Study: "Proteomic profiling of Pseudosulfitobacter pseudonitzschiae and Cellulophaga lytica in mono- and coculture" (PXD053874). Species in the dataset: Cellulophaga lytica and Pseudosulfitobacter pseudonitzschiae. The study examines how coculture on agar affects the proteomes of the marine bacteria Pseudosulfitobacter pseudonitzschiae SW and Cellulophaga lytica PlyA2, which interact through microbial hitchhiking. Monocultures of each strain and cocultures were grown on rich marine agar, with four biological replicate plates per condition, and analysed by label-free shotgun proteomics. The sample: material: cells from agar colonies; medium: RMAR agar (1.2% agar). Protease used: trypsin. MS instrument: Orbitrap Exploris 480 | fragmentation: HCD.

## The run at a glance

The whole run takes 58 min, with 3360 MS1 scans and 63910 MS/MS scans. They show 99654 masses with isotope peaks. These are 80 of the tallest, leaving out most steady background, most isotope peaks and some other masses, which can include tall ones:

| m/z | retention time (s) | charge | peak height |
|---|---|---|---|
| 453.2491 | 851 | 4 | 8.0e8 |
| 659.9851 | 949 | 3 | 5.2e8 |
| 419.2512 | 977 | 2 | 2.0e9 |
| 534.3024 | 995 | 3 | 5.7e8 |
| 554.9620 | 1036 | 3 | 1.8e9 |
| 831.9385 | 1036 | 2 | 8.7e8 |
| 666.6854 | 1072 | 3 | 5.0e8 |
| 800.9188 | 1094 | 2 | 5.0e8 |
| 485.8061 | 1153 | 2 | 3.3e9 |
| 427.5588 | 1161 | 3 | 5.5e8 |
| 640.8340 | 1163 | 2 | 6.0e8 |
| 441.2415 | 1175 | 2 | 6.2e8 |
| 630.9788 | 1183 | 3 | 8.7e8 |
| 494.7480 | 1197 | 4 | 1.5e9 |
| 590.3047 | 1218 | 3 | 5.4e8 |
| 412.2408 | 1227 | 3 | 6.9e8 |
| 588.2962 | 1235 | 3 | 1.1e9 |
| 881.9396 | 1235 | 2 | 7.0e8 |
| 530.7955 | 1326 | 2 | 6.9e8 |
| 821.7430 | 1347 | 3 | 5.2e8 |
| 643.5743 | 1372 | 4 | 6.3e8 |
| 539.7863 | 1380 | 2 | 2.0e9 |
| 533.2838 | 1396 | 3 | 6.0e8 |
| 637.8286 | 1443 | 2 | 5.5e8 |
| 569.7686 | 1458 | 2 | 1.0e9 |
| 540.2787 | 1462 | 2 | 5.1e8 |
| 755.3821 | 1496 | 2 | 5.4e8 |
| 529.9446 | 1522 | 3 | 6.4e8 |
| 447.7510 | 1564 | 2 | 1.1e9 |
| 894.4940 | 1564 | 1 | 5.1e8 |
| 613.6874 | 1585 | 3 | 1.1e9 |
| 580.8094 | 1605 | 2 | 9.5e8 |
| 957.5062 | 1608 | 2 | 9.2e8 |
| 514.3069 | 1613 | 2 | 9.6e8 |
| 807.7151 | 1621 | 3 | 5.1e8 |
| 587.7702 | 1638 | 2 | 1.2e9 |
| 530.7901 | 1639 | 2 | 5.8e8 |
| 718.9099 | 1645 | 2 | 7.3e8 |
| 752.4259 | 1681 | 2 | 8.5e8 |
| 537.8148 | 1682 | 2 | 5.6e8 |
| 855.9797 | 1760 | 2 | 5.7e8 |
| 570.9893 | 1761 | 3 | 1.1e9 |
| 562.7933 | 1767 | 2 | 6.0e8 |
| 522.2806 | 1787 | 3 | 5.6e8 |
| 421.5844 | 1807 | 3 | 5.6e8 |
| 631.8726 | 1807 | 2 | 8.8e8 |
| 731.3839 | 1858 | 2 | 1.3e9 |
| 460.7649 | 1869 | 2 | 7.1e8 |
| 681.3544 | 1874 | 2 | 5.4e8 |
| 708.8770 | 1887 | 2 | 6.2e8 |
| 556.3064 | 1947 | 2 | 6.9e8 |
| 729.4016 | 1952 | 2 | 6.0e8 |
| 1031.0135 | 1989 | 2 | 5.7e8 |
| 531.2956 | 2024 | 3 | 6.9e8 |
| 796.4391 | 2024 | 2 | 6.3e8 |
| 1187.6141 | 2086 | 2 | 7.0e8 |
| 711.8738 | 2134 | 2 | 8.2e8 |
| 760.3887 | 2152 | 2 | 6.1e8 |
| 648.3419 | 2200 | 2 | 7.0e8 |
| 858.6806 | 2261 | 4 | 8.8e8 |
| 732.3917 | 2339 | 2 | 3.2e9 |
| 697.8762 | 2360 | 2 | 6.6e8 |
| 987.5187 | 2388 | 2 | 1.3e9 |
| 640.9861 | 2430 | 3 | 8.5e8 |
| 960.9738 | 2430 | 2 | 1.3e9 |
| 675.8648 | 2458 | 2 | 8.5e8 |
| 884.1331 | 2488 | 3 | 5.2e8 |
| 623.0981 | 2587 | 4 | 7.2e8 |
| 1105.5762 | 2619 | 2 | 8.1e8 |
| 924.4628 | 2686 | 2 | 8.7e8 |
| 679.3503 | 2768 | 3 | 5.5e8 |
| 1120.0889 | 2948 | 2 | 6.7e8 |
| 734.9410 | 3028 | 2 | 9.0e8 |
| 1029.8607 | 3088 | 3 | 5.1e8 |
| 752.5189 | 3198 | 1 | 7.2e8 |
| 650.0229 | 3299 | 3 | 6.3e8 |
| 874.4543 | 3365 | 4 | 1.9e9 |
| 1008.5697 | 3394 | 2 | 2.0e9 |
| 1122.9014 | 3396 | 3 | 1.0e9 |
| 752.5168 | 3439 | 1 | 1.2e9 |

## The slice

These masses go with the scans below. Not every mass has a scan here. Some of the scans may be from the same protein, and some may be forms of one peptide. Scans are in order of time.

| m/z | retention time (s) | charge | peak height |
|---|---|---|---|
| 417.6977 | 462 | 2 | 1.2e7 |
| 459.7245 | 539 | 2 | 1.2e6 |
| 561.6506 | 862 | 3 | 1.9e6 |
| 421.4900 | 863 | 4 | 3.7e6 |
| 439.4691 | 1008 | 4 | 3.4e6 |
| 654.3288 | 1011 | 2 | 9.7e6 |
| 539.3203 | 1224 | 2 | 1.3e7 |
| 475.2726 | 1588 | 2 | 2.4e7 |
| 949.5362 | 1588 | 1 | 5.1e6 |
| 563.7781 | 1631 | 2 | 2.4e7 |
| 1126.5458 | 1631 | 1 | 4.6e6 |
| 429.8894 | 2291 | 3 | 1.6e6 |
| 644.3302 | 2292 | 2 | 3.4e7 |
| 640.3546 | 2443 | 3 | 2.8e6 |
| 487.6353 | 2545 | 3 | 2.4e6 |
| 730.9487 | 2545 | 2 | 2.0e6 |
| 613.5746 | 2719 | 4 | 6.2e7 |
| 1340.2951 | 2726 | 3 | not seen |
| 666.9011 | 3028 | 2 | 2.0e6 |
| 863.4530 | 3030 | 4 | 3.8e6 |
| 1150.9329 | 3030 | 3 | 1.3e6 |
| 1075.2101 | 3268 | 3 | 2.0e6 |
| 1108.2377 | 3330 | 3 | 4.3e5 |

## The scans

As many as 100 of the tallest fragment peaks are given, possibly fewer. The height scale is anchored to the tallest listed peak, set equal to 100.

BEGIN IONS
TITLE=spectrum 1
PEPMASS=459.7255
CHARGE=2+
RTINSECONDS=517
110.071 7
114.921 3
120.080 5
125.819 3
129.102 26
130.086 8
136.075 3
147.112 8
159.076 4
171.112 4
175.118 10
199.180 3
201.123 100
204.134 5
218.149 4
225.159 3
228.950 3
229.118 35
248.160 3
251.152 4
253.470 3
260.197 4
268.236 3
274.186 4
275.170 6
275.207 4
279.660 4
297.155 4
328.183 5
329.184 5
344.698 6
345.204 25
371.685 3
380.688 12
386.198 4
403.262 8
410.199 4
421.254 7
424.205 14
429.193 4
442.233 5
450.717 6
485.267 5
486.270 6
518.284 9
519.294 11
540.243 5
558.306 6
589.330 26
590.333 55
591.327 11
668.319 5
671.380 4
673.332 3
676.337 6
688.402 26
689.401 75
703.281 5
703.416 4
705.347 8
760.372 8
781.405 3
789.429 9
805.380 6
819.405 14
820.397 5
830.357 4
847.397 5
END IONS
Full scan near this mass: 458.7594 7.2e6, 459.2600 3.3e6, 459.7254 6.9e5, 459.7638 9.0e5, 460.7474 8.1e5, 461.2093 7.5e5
Fragment assignments: 175.118 y1; 274.186 y2; 421.254 y3; 558.306 y4; 279.660 y4^2; 673.332 y5; 760.372 y6; 380.688 y6^2; 847.397 y7; 424.205 y7^2; 159.076 b2; 371.685 y6-18^2; 450.717 prec-18^2; 110.071 imm H; 120.080 imm F
Potential peptides:
#1 ASSDHFVR	fairly confident
Apparently also in the isolation window: DIVADKAGK, 2+, precursor 458.76. Ions: 147.112 y1; 204.134 y2; 229.118 b2; 275.170 y3; 328.183 b3; 403.262 y4; 589.330 y6

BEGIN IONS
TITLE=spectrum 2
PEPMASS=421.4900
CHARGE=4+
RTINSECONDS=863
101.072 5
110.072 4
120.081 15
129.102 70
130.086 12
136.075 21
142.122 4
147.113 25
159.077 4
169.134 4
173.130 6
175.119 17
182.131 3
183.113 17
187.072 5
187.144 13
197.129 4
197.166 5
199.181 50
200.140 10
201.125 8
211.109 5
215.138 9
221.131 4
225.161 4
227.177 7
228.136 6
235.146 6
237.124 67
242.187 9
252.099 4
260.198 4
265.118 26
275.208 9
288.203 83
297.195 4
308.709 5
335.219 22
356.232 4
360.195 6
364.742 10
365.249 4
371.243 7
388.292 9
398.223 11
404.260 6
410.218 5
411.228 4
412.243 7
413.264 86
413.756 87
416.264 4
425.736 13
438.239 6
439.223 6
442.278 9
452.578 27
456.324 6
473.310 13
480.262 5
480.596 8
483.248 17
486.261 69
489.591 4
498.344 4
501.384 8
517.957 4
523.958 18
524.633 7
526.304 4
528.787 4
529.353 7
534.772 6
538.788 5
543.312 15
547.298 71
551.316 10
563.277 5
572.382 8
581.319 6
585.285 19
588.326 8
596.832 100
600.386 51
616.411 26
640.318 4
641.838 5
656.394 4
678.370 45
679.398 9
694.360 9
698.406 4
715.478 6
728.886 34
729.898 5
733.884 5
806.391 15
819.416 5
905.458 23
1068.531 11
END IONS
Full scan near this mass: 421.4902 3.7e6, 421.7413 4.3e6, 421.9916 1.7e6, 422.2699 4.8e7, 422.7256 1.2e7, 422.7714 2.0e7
Fragment assignments: 175.119 y1; 288.203 y2; 694.360 y6; 425.736 y7^2; 483.248 y8^2; 547.298 y9^2; 596.832 y10^2; 398.223 y10^3; 678.370 y11^2; 452.578 y11^3; 728.886 y12^2; 486.261 y12^3; 523.958 y13^3; 227.177 b2; 538.788 y9-17^2; 199.181 a2; 110.072 imm H; 136.075 imm Y
Potential peptides:
#1 LITYVKDRPGHDLR	confident

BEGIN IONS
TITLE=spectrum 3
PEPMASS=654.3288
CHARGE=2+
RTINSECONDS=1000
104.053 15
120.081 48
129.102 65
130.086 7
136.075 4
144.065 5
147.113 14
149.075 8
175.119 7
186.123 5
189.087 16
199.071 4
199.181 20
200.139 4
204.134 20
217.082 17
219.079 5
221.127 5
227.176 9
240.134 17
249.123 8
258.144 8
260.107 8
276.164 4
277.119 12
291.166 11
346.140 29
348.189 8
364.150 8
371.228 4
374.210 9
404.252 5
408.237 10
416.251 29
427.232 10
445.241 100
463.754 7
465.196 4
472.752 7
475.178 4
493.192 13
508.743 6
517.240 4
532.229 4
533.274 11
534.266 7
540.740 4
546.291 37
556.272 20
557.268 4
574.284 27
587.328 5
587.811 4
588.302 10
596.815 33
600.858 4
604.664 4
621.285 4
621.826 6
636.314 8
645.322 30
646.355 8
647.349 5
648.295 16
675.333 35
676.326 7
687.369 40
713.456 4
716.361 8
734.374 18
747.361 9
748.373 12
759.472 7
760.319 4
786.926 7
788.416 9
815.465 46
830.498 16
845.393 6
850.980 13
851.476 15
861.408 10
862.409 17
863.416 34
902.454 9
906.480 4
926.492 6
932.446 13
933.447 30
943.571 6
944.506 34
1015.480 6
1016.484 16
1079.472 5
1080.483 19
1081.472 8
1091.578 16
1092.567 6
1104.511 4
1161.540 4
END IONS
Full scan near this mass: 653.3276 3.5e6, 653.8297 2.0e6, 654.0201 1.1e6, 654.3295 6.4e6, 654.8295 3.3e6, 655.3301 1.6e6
Fragment assignments: 147.113 y1; 204.134 y2; 291.166 y3; 348.189 y4; 445.241 y5; 574.284 y6; 687.369 y7; 815.465 y8; 408.237 y8^2; 944.506 y9; 472.752 y9^2; 1091.578 y10; 546.291 y10^2; 596.815 y11^2; 217.082 b2; 364.150 b3; 493.192 b4; 621.285 b5; 734.374 b6; 863.416 b7; 1104.511 b10; 1161.540 b11; 129.102 y1-18; 130.086 y1-17; 186.123 y2-18; 427.232 y5-18; 556.272 y6-18; 926.492 y9-18; 463.754 y9-18^2; 587.811 y11-18^2; 588.302 y11-17^2; 199.071 b2-18; 346.140 b3-18; 475.178 b4-18; 716.361 b6-18; 189.087 a2; 465.196 a4; 645.322 prec-18^2; 221.127 int. TF-28; 240.134 int. EK-18; 249.123 int. TF; 258.144 int. EK; 277.119 int. FE; 371.228 int. EKI; 120.081 imm F
Potential peptides:
#1 DTFEKIEPGSGK	confident
Apparently also in the isolation window: IIM(+15.99)ANVDSAAER, 2+, precursor 653.33. Ions: 175.119 y1; 227.176 b2; 374.210 b3; 648.295 y6; 747.361 y7; 861.408 y8; 932.446 y9

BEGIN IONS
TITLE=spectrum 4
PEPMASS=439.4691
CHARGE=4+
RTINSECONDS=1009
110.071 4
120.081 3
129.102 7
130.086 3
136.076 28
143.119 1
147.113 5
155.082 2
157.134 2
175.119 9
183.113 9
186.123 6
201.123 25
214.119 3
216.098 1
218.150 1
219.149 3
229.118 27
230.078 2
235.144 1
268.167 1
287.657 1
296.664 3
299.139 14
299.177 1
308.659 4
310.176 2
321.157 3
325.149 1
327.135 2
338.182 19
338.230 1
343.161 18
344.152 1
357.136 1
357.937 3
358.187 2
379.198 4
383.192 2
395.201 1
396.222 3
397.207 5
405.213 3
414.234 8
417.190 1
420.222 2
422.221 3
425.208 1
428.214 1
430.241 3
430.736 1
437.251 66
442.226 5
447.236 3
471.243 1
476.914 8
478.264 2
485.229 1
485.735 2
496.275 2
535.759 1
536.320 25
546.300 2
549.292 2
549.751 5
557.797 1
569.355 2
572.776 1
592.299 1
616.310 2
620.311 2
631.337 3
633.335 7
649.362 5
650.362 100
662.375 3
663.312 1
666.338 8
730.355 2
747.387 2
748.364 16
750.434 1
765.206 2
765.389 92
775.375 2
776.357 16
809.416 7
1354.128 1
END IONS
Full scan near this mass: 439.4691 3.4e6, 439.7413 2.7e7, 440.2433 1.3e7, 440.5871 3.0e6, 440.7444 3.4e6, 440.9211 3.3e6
Fragment assignments: -
Potential peptides: unassigned
Several fragments fit a peptide of similar m/z: LDNVVYR, 2+, precursor 439.74. Ions: 175.119 y1; 229.118 b2; 338.182 y2; 343.161 b3; 437.251 y3; 442.226 b4; 536.320 y4; 650.362 y5; 765.389 y6

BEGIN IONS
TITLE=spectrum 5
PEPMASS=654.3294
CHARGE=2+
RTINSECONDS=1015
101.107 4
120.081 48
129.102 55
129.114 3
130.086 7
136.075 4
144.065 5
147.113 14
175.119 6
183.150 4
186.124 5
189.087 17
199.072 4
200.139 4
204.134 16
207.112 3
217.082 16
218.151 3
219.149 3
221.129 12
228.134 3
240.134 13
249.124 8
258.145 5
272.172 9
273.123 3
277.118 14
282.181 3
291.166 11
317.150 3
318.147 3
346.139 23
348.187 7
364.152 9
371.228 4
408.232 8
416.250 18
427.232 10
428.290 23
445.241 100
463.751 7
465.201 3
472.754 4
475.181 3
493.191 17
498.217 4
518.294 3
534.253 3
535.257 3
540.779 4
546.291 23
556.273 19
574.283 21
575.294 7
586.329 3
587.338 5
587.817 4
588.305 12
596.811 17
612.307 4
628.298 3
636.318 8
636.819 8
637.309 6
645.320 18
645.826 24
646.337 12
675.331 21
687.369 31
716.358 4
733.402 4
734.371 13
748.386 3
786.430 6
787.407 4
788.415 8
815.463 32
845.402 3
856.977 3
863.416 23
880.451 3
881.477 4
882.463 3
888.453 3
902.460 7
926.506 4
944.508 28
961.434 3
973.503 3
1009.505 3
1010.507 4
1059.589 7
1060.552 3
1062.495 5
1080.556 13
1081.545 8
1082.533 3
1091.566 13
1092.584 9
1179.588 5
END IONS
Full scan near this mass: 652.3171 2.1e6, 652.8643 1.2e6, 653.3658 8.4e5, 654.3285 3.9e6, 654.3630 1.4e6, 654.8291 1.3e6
The same precursor as scan 3 and at about the same time. Shared peaks include that scan's y7, y8, y8^2, y9, y9^2, y10, y10^2 and y11^2.
Fragment assignments: 147.113 y1; 204.134 y2; 291.166 y3; 348.187 y4; 445.241 y5; 574.283 y6; 687.369 y7; 815.463 y8; 408.232 y8^2; 944.508 y9; 472.754 y9^2; 1091.566 y10; 546.291 y10^2; 596.811 y11^2; 217.082 b2; 364.152 b3; 493.191 b4; 734.371 b6; 863.416 b7; 129.102 y1-18; 130.086 y1-17; 186.124 y2-18; 427.232 y5-18; 556.273 y6-18; 463.751 y9-18^2; 588.305 y11-17^2; 199.072 b2-18; 346.139 b3-18; 475.181 b4-18; 716.358 b6-18; 845.402 b7-18; 189.087 a2; 465.201 a4; 645.320 prec-18^2; 221.129 int. TF-28; 240.134 int. EK-18; 249.124 int. TF; 258.145 int. EK; 277.118 int. FE; 371.228 int. EKI; 518.294 int. FEKI; 101.107 imm K; 120.081 imm F; 645.826 prec-18^2 13C
Potential peptides:
#1 DTFEKIEPGSGK	confident
Apparently also in the isolation window: FKKPIVSTSANLSGDPTAK, 3+, precursor 654.36. Ions: 218.151 y2; 416.250 y4; 675.331 y7; 788.415 y8; 902.460 y9

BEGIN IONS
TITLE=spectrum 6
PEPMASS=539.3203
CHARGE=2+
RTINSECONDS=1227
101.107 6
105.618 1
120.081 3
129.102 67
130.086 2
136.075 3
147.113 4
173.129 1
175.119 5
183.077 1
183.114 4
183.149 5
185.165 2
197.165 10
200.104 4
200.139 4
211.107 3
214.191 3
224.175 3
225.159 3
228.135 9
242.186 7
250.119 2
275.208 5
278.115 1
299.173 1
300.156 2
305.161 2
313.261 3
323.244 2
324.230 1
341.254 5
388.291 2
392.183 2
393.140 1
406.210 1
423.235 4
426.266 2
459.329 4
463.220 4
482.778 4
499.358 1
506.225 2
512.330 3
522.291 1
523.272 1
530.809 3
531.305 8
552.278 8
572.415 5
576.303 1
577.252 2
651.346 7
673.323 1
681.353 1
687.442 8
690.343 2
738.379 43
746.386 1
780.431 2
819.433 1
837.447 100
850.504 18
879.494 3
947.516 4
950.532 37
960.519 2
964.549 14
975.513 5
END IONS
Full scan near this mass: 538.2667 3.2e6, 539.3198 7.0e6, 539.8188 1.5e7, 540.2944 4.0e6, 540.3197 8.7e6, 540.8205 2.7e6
Fragment assignments: 147.113 y1; 275.208 y2; 388.291 y3; 459.329 y4; 572.415 y5; 687.442 y6; 850.504 y7; 964.549 y8; 482.778 y8^2; 228.135 b2; 506.225 b4; 690.343 b6; 129.102 y1-18; 130.086 y1-17; 947.516 y8-17; 211.107 b2-17; 673.323 b6-17; 200.139 a2; 530.809 prec-17^2; 101.107 imm K; 136.075 imm Y
Potential peptides:
#1 INYDIAIKK	confident

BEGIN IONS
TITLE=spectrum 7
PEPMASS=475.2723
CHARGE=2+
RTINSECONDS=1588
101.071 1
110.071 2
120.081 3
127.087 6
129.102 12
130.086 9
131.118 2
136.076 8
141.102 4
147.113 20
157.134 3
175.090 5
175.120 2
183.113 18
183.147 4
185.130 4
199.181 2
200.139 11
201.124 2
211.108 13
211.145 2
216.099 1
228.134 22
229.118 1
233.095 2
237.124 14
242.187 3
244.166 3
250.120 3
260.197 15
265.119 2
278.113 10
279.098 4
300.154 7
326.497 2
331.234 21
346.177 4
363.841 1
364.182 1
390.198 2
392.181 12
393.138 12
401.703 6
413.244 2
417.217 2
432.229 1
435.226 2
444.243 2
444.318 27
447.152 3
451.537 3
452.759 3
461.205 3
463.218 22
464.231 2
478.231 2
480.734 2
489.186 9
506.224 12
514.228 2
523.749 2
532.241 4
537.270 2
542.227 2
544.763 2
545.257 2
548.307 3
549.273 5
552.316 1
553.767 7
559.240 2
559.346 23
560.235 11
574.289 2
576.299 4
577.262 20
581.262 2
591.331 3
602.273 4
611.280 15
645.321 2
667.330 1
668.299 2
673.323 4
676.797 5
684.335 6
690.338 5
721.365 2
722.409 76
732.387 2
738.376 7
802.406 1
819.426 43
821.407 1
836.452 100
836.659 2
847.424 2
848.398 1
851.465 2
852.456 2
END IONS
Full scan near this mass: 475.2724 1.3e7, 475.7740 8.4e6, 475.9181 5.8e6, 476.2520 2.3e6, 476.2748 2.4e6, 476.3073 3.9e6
Compared with scan 6, the neutral mass is about 128.10 Da lighter. Shared peaks include that scan's b2, b4 and y1. Moved by the same mass: that scan's y3 to 260.197 (y2 here), y4 to 331.234 (y3 here), y5 to 444.318 (y4 here), y6 to 559.346 (y5 here), y7 to 722.409 (y6 here).
Fragment assignments: 147.113 y1; 260.197 y2; 331.234 y3; 444.318 y4; 559.346 y5; 722.409 y6; 836.452 y7; 228.134 b2; 506.224 b4; 129.102 y1-18; 130.086 y1-17; 242.187 y2-18; 819.426 y7-17; 211.108 b2-17; 673.323 b6-17; 200.139 a2; 478.231 a4; 157.134 int. IA-28; 185.130 int. IA; 201.124 int. DI-28; 229.118 int. DI; 250.120 int. NY-28; 278.113 int. NY; 279.098 int. YD; 300.154 int. DIA; 392.181 int. YDI; 393.138 int. NYD; 463.218 int. YDIA; 136.076 imm Y
Potential peptides:
#1 INYDIAIK	confident

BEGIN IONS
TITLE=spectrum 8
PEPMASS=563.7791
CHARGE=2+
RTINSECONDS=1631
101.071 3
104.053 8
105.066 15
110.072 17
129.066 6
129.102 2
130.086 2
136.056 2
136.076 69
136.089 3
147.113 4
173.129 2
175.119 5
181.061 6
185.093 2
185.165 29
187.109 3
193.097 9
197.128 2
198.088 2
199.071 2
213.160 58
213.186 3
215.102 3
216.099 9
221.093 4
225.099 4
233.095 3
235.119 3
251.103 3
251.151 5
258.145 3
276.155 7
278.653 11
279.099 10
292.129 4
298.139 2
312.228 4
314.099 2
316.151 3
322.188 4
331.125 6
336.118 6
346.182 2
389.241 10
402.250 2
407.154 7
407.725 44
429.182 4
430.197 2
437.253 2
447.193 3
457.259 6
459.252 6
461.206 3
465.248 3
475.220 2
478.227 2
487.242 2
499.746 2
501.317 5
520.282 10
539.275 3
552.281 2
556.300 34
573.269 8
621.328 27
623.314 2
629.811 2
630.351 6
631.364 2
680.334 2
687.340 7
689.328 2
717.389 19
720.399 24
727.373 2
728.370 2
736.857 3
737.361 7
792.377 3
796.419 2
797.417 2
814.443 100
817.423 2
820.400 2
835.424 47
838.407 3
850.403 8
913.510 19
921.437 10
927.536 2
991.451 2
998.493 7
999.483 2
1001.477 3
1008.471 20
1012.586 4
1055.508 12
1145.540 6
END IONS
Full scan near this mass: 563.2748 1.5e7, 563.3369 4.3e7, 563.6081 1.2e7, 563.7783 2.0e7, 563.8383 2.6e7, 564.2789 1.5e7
Fragment assignments: 147.113 y1; 276.155 y2; 389.241 y3; 520.282 y4; 621.328 y5; 720.399 y6; 835.424 y7; 998.493 y8; 499.746 y8^2; 1055.508 y9; 129.066 b2; 292.129 b3; 407.154 b4; 129.102 y1-18; 130.086 y1-17; 258.145 y2-18; 817.423 y7-18; 101.071 a2; 298.139 int. DVT-18; 316.151 int. DVT; 336.118 int. GYD; 346.182 int. TML; 447.193 int. DVTM; 475.220 int. TMLE; 104.053 imm M; 136.076 imm Y
Potential peptides:
#1 AGYDVTMLEK	confident
Apparently also in the isolation window: SQDVLHSAYMPHFR, 3+, precursor 563.27. Ions: 175.119 y1; 216.099 b2; 322.188 y2; 331.125 b3; 430.197 b4; 556.300 y4; 680.334 b6; 687.340 y5; 838.407 b8; 850.403 y6; 921.437 y7; 1008.471 y8

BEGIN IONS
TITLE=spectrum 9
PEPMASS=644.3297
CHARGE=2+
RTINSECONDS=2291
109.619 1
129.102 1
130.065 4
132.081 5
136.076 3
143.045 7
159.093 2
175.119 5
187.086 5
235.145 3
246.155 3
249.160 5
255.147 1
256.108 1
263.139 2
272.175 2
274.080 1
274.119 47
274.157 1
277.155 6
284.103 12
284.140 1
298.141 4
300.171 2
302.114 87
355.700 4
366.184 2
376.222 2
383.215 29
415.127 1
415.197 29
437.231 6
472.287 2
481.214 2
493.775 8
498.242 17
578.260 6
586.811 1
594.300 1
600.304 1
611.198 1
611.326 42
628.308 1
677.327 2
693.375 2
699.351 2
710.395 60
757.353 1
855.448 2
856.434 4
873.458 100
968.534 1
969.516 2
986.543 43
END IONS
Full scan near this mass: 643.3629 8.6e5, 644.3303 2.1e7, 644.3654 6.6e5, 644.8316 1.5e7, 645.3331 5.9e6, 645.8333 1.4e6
Fragment assignments: 175.119 y1; 246.155 y2; 383.215 y3; 498.242 y4; 611.326 y5; 710.395 y6; 355.700 y6^2; 873.458 y7; 437.231 y7^2; 986.543 y8; 493.775 y8^2; 586.811 y9^2; 302.114 b2; 415.197 b3; 578.260 b4; 677.327 b5; 481.214 y4-17; 594.300 y5-17; 855.448 y7-18; 856.434 y7-17; 968.534 y8-18; 969.516 y8-17; 284.103 b2-18; 274.119 a2; 235.145 int. YV-28; 249.160 int. LY-28; 263.139 int. YV; 272.175 int. WL-28; 277.155 int. LY; 300.171 int. WL; 376.222 int. LYV; 136.076 imm Y; 159.093 imm W
Potential peptides:
#1 DWLYVIDHAR	confident

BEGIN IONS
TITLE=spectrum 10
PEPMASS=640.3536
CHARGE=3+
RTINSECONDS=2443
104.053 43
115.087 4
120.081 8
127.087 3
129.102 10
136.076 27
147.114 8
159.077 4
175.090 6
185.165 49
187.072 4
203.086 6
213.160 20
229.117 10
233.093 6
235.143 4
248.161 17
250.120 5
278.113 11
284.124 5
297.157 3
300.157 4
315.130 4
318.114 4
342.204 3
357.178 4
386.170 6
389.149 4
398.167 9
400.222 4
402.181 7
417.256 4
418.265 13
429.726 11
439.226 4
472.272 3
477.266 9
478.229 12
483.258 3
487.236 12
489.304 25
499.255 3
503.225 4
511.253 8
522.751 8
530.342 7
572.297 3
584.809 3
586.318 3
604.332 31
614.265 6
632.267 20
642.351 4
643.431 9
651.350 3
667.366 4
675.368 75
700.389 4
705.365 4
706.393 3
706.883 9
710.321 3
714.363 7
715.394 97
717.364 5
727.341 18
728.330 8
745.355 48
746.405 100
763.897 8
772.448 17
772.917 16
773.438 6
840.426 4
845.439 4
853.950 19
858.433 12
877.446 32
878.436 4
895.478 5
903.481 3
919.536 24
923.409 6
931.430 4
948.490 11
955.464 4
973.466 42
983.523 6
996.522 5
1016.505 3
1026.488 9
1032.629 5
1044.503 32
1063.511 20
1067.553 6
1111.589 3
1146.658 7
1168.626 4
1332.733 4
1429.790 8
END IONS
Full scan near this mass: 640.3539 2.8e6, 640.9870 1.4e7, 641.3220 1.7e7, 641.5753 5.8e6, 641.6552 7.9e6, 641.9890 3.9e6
Fragment assignments: 147.114 y1; 417.256 y3; 530.342 y4; 643.431 y5; 919.536 y7; 1032.629 y8; 1146.658 y9; 1332.733 y11; 1429.790 y12; 715.394 y12^2; 853.950 y14^2; 903.481 y15^2; 213.160 b2; 129.102 y1-18; 706.393 y12-18^2; 706.883 y12-17^2; 763.897 y13-17^2; 845.439 y14-17^2; 185.165 a2; 284.124 int. PGE; 357.178 int. ENI; 398.167 int. NPGE; 511.253 int. PGENI; 120.081 imm F; 136.076 imm Y
Potential peptides:
#1 LVYNPGENIFEIINRK	confident

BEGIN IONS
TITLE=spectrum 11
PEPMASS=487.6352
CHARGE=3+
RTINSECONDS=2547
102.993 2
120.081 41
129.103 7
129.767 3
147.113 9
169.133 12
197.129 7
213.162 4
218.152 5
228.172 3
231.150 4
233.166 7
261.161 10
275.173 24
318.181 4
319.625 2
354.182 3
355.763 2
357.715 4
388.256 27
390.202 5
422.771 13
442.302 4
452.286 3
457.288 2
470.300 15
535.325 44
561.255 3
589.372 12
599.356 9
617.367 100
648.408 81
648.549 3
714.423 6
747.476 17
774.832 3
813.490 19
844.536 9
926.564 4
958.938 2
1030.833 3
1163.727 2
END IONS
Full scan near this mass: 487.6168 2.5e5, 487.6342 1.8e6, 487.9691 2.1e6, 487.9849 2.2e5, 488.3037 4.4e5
Fragment assignments: 147.113 y1; 218.152 y2; 275.173 y3; 388.256 y4; 535.325 y5; 648.408 y6; 747.476 y7; 844.536 y8; 422.771 y8^2; 228.172 b2; 470.300 b4; 617.367 b5; 714.423 b6; 357.715 b6^2; 813.490 b7; 926.564 b8; 129.103 y1-18; 452.286 b4-18; 599.356 b5-18; 442.302 a4; 589.372 a5; 169.133 int. PV-28; 197.129 int. PV; 213.162 int. VL; 233.166 int. LF-28; 261.161 int. LF; 318.181 int. FLG; 390.202 int. LEF; 120.081 imm F
Potential peptides:
#1 KVLEFPVLFLGAK	confident

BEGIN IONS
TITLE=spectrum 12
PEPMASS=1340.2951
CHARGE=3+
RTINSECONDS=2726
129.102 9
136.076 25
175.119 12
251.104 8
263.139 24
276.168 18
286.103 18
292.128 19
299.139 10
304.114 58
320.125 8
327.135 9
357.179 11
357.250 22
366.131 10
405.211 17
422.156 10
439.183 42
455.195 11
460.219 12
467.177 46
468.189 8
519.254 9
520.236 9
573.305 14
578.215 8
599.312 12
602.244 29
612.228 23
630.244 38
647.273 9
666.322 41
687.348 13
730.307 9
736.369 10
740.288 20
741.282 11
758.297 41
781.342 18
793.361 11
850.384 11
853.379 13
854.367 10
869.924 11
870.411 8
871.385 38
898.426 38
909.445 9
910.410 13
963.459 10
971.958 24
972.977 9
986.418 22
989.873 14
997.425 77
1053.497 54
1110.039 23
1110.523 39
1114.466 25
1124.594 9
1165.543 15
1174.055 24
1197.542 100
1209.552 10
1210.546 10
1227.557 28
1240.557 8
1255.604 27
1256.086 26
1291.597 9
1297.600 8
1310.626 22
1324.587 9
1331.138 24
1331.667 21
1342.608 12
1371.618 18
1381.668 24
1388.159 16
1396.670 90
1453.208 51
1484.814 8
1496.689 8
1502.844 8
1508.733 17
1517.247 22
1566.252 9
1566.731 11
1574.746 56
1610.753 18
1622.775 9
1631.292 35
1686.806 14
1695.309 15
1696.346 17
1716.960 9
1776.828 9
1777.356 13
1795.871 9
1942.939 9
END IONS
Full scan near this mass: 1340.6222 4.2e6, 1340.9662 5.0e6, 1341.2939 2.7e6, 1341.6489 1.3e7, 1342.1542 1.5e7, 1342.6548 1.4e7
Fragment assignments: 175.119 y1; 276.168 y2; 405.211 y3; 519.254 y4; 666.322 y5; 781.342 y6; 997.425 y8; 1110.523 y9; 1197.542 y10; 1310.626 y11; 1381.668 y12; 1496.689 y13; 1610.753 y14; 869.924 y15^2; 1795.871 y16; 898.426 y16^2; 1942.939 y17; 971.958 y17^2; 1053.497 y18^2; 1110.039 y19^2; 1174.055 y20^2; 1255.604 y21^2; 1396.670 y24^2; 1453.208 y25^2; 1517.247 y26^2; 1574.746 y27^2; 1631.292 y28^2; 1695.309 y29^2; 1776.828 y30^2; 304.114 b3; 467.177 b4; 630.244 b5; 758.297 b6; 871.385 b7; 986.418 b8; 1114.466 b9; 1227.557 b10; 963.459 y17-17^2; 1165.543 y20-17^2; 1331.138 y23-17^2; 1388.159 y24-17^2; 1508.733 y26-17^2; 1566.252 y27-17^2; 1622.775 y28-17^2; 1686.806 y29-17^2; 286.103 b3-18; 612.228 b5-18; 740.288 b6-18; 741.282 b6-17; 853.379 b7-18; 854.367 b7-17; 1209.552 b10-18; 1210.546 b10-17; 1324.587 b11-17; 439.183 a4; 602.244 a5; 730.307 a6; 292.128 int. YQ; 299.139 int. YY-28; 327.135 int. YY; 357.179 int. QLD; 366.131 int. SDY; 455.195 int. YYQ; 460.219 int. PAYQ; 573.305 int. PAYQI; 736.369 int. PAYQIY; 136.076 imm Y
Potential peptides:
#1 TSDYYQLDQLNPAYQIYFGKNDAISISEDFNETR	confident

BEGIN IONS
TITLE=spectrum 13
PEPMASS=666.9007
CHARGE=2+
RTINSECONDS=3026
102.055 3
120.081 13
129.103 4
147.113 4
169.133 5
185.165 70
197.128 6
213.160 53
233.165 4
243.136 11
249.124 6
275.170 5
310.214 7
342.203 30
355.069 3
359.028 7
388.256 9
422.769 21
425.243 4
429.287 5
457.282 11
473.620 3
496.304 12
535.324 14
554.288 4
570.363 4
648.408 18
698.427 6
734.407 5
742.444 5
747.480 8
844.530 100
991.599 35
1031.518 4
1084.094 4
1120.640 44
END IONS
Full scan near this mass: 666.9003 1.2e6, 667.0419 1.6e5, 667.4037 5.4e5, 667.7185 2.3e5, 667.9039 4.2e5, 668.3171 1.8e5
Compared with scan 11, the neutral mass is about 128.10 Da lighter. Shared peaks include scan 11's y1, y3, y4, y5, y6, y7, y8 and y8^2. Shifted by that mass: scan 11's b4 to 342.203 (b3 here).
Fragment assignments: 147.113 y1; 275.170 y3; 388.256 y4; 535.324 y5; 648.408 y6; 747.480 y7; 844.530 y8; 422.769 y8^2; 991.599 y9; 496.304 y9^2; 1120.640 y10; 213.160 b2; 342.203 b3; 129.103 y1-18; 185.165 a2; 169.133 int. PV-28; 197.128 int. PV; 243.136 int. LE; 310.214 int. PVL; 457.282 int. FPVL; 570.363 int. PVLFL; 102.055 imm E; 120.081 imm F
Potential peptides:
#1 VLEFPVLFLGAK	confident

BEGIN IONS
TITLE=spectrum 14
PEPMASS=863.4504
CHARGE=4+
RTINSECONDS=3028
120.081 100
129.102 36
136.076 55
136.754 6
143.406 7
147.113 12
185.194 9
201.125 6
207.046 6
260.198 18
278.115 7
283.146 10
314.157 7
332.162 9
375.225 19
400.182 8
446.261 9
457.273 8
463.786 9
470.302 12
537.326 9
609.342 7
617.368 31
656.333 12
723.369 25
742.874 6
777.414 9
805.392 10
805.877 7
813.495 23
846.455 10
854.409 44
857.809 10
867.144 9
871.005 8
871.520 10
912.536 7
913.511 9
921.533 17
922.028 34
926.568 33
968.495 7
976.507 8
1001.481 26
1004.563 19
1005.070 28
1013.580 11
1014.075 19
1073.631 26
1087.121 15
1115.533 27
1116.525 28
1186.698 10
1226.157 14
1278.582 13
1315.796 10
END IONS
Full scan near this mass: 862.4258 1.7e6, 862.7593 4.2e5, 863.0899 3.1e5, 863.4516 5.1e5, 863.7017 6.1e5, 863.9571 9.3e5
Against scan 11, this peptide measures about 1989.89 Da heavier. Recurring here: that scan's b4, b5, b7, b8 and y1.
Fragment assignments: 147.113 y1; 260.198 y2; 375.225 y3; 446.261 y4; 723.369 y6; 854.409 y7; 1001.481 y8; 1115.533 y9; 1278.582 y10; 470.302 b4; 617.368 b5; 813.495 b7; 926.568 b8; 463.786 b8^2; 1073.631 b9; 537.326 b9^2; 871.005 b16^2; 921.533 b17^2; 1013.580 b19^2; 1087.121 b20^2; 129.102 y1-18; 912.536 b17-18^2; 1004.563 b19-18^2; 1005.070 b19-17^2; 278.115 int. YN; 332.162 int. PSF; 400.182 int. PSNT; 120.081 imm F; 136.076 imm Y; 922.028 b17^2 13C; 1014.075 b19^2 13C
Potential peptides:
#1 KVLEFPVLFLGAKPSNTPSFYNFMNYADLK	confident

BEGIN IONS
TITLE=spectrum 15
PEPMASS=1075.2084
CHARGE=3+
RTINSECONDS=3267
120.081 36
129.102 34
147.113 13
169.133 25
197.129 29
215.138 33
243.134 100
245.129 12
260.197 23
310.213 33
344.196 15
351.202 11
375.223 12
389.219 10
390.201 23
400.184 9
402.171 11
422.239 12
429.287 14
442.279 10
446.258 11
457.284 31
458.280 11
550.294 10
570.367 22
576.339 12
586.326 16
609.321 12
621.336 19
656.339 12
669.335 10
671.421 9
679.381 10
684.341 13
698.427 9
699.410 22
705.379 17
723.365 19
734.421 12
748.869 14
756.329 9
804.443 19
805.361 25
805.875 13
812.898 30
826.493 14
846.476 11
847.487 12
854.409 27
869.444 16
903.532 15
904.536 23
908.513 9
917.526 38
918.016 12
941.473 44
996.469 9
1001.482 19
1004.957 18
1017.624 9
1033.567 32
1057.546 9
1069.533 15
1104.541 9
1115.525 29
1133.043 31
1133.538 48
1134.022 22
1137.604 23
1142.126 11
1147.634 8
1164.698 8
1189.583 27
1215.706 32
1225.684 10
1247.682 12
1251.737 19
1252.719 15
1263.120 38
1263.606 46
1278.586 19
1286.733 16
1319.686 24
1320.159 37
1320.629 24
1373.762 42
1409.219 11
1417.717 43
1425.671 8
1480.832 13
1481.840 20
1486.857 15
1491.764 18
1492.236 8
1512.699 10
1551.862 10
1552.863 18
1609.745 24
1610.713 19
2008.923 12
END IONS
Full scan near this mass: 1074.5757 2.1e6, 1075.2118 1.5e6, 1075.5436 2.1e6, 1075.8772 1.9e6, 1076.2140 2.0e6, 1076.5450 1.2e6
Relative to scan 14, the neutral mass is about 227.17 Da lighter. Shared peaks include scan 14's y2, y3, y4, y6, y7, y8, y9 and y10. Shifted by that mass: that scan's b4 to 243.134 (b2 here), b5 to 390.201 (b3 here), b7 to 586.326 (b5 here), b8 to 699.410 (b6 here), b9 to 846.476 (b7 here).
Fragment assignments: 147.113 y1; 260.197 y2; 375.223 y3; 446.258 y4; 609.321 y5; 723.365 y6; 854.409 y7; 1001.482 y8; 1115.525 y9; 1278.586 y10; 1425.671 y11; 1512.699 y12; 1609.745 y13; 805.361 y13^2; 2008.923 y17; 1004.957 y17^2; 1104.541 y19^2; 1133.043 y20^2; 1189.583 y21^2; 1263.120 y22^2; 1417.717 y25^2; 243.134 b2; 390.201 b3; 586.326 b5; 699.410 b6; 846.476 b7; 1215.706 b11; 129.102 y1-18; 1409.219 y25-17^2; 215.138 a2; 1069.533 prec-17^3; 310.213 int. PVL; 344.196 int. FPV; 389.219 int. FLGA; 400.184 int. PSNT; 457.284 int. FPVL; 570.367 int. PVLFL; 120.081 imm F; 1133.538 y20^2 13C
Potential peptides:
#1 LEFPVLFLGAKPSNTPSFYNFMNYADLK	confident

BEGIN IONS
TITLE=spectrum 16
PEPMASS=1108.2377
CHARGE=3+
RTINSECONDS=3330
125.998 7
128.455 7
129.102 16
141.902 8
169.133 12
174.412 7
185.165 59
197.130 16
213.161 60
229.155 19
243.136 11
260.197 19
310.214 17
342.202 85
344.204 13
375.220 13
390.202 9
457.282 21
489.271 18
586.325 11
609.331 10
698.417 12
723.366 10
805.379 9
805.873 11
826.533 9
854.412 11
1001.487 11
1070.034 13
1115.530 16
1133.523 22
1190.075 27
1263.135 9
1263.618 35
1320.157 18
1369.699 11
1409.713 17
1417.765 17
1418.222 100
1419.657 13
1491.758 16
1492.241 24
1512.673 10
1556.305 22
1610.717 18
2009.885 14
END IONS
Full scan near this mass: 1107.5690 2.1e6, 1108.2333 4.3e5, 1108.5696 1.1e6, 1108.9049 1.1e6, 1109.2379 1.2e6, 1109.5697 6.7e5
Compared with scan 15, this peptide measures about 99.09 Da heavier. The peaks in common include scan 15's y5, y6, y7, y8, y9, y12, y13^2 and y22^2.
Fragment assignments: 260.197 y2; 375.220 y3; 609.331 y5; 723.366 y6; 854.412 y7; 1001.487 y8; 1115.530 y9; 1512.673 y12; 805.379 y13^2; 1263.135 y22^2; 213.161 b2; 342.202 b3; 489.271 b4; 586.325 b5; 129.102 y1-18; 185.165 a2; 310.214 int. PVL; 390.202 int. LEF; 457.282 int. FPVL
Potential peptides:
#1 VLEFPVLFLGAKPSNTPSFYNFMNYADLK	confident

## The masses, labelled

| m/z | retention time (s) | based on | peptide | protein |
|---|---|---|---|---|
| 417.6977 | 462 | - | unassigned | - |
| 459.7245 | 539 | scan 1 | ASSDHFVR | dTDP-glucose 4,6-dehydratase (F0RHD6) |
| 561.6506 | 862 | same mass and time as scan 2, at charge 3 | LITYVKDRPGHDLR | dTDP-glucose 4,6-dehydratase (F0RHD6) |
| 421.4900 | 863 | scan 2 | LITYVKDRPGHDLR | dTDP-glucose 4,6-dehydratase (F0RHD6) |
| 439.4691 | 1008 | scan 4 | unassigned | - |
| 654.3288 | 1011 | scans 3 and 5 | DTFEKIEPGSGK | Phytoene desaturase (F0R9H1) |
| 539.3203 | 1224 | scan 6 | INYDIAIKK | Phytoene desaturase (F0R9H1) |
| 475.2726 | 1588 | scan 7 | INYDIAIK | Phytoene desaturase (F0R9H1) |
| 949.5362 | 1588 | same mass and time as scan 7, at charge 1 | INYDIAIK | Phytoene desaturase (F0R9H1) |
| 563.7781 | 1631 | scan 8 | AGYDVTMLEK | Phytoene desaturase (F0R9H1) |
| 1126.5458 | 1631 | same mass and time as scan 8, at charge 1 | AGYDVTMLEK | Phytoene desaturase (F0R9H1) |
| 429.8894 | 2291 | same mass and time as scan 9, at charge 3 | DWLYVIDHAR | dTDP-glucose 4,6-dehydratase (F0RHD6) |
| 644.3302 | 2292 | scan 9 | DWLYVIDHAR | dTDP-glucose 4,6-dehydratase (F0RHD6) |
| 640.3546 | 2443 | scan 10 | LVYNPGENIFEIINRK | Phytoene desaturase (F0R9H1) |
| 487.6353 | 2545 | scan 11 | KVLEFPVLFLGAK | Phytoene desaturase (F0R9H1) |
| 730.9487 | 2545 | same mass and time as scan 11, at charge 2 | KVLEFPVLFLGAK | Phytoene desaturase (F0R9H1) |
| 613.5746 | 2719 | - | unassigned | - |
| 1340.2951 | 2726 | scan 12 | TSDYYQLDQLNPAYQIYFGKNDAISISEDFNETR | Phytoene desaturase (F0R9H1) |
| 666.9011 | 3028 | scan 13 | VLEFPVLFLGAK | Phytoene desaturase (F0R9H1) |
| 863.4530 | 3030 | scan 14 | KVLEFPVLFLGAKPSNTPSFYNFMNYADLK | Phytoene desaturase (F0R9H1) |
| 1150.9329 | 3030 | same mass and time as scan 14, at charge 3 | KVLEFPVLFLGAKPSNTPSFYNFMNYADLK | Phytoene desaturase (F0R9H1) |
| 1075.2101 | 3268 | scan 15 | LEFPVLFLGAKPSNTPSFYNFMNYADLK | Phytoene desaturase (F0R9H1) |
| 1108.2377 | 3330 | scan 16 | VLEFPVLFLGAKPSNTPSFYNFMNYADLK | Phytoene desaturase (F0R9H1) |

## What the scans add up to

- Scans 1, 2 and 9: 3 peptides of dTDP-glucose 4,6-dehydratase (Celly_1350, F0RHD6). These scans cover residues 160-167, 220-229 and 279-292 of its 347 residues.
- Scans 3, 5, 6, 7, 8, 10, 11, 12, 13, 14, 15 and 16: 11 peptides of Phytoene desaturase (Celly_0458, F0R9H1). These scans cover residues 23-32, 74-119, 130-154 and 181-210 of its 486 residues.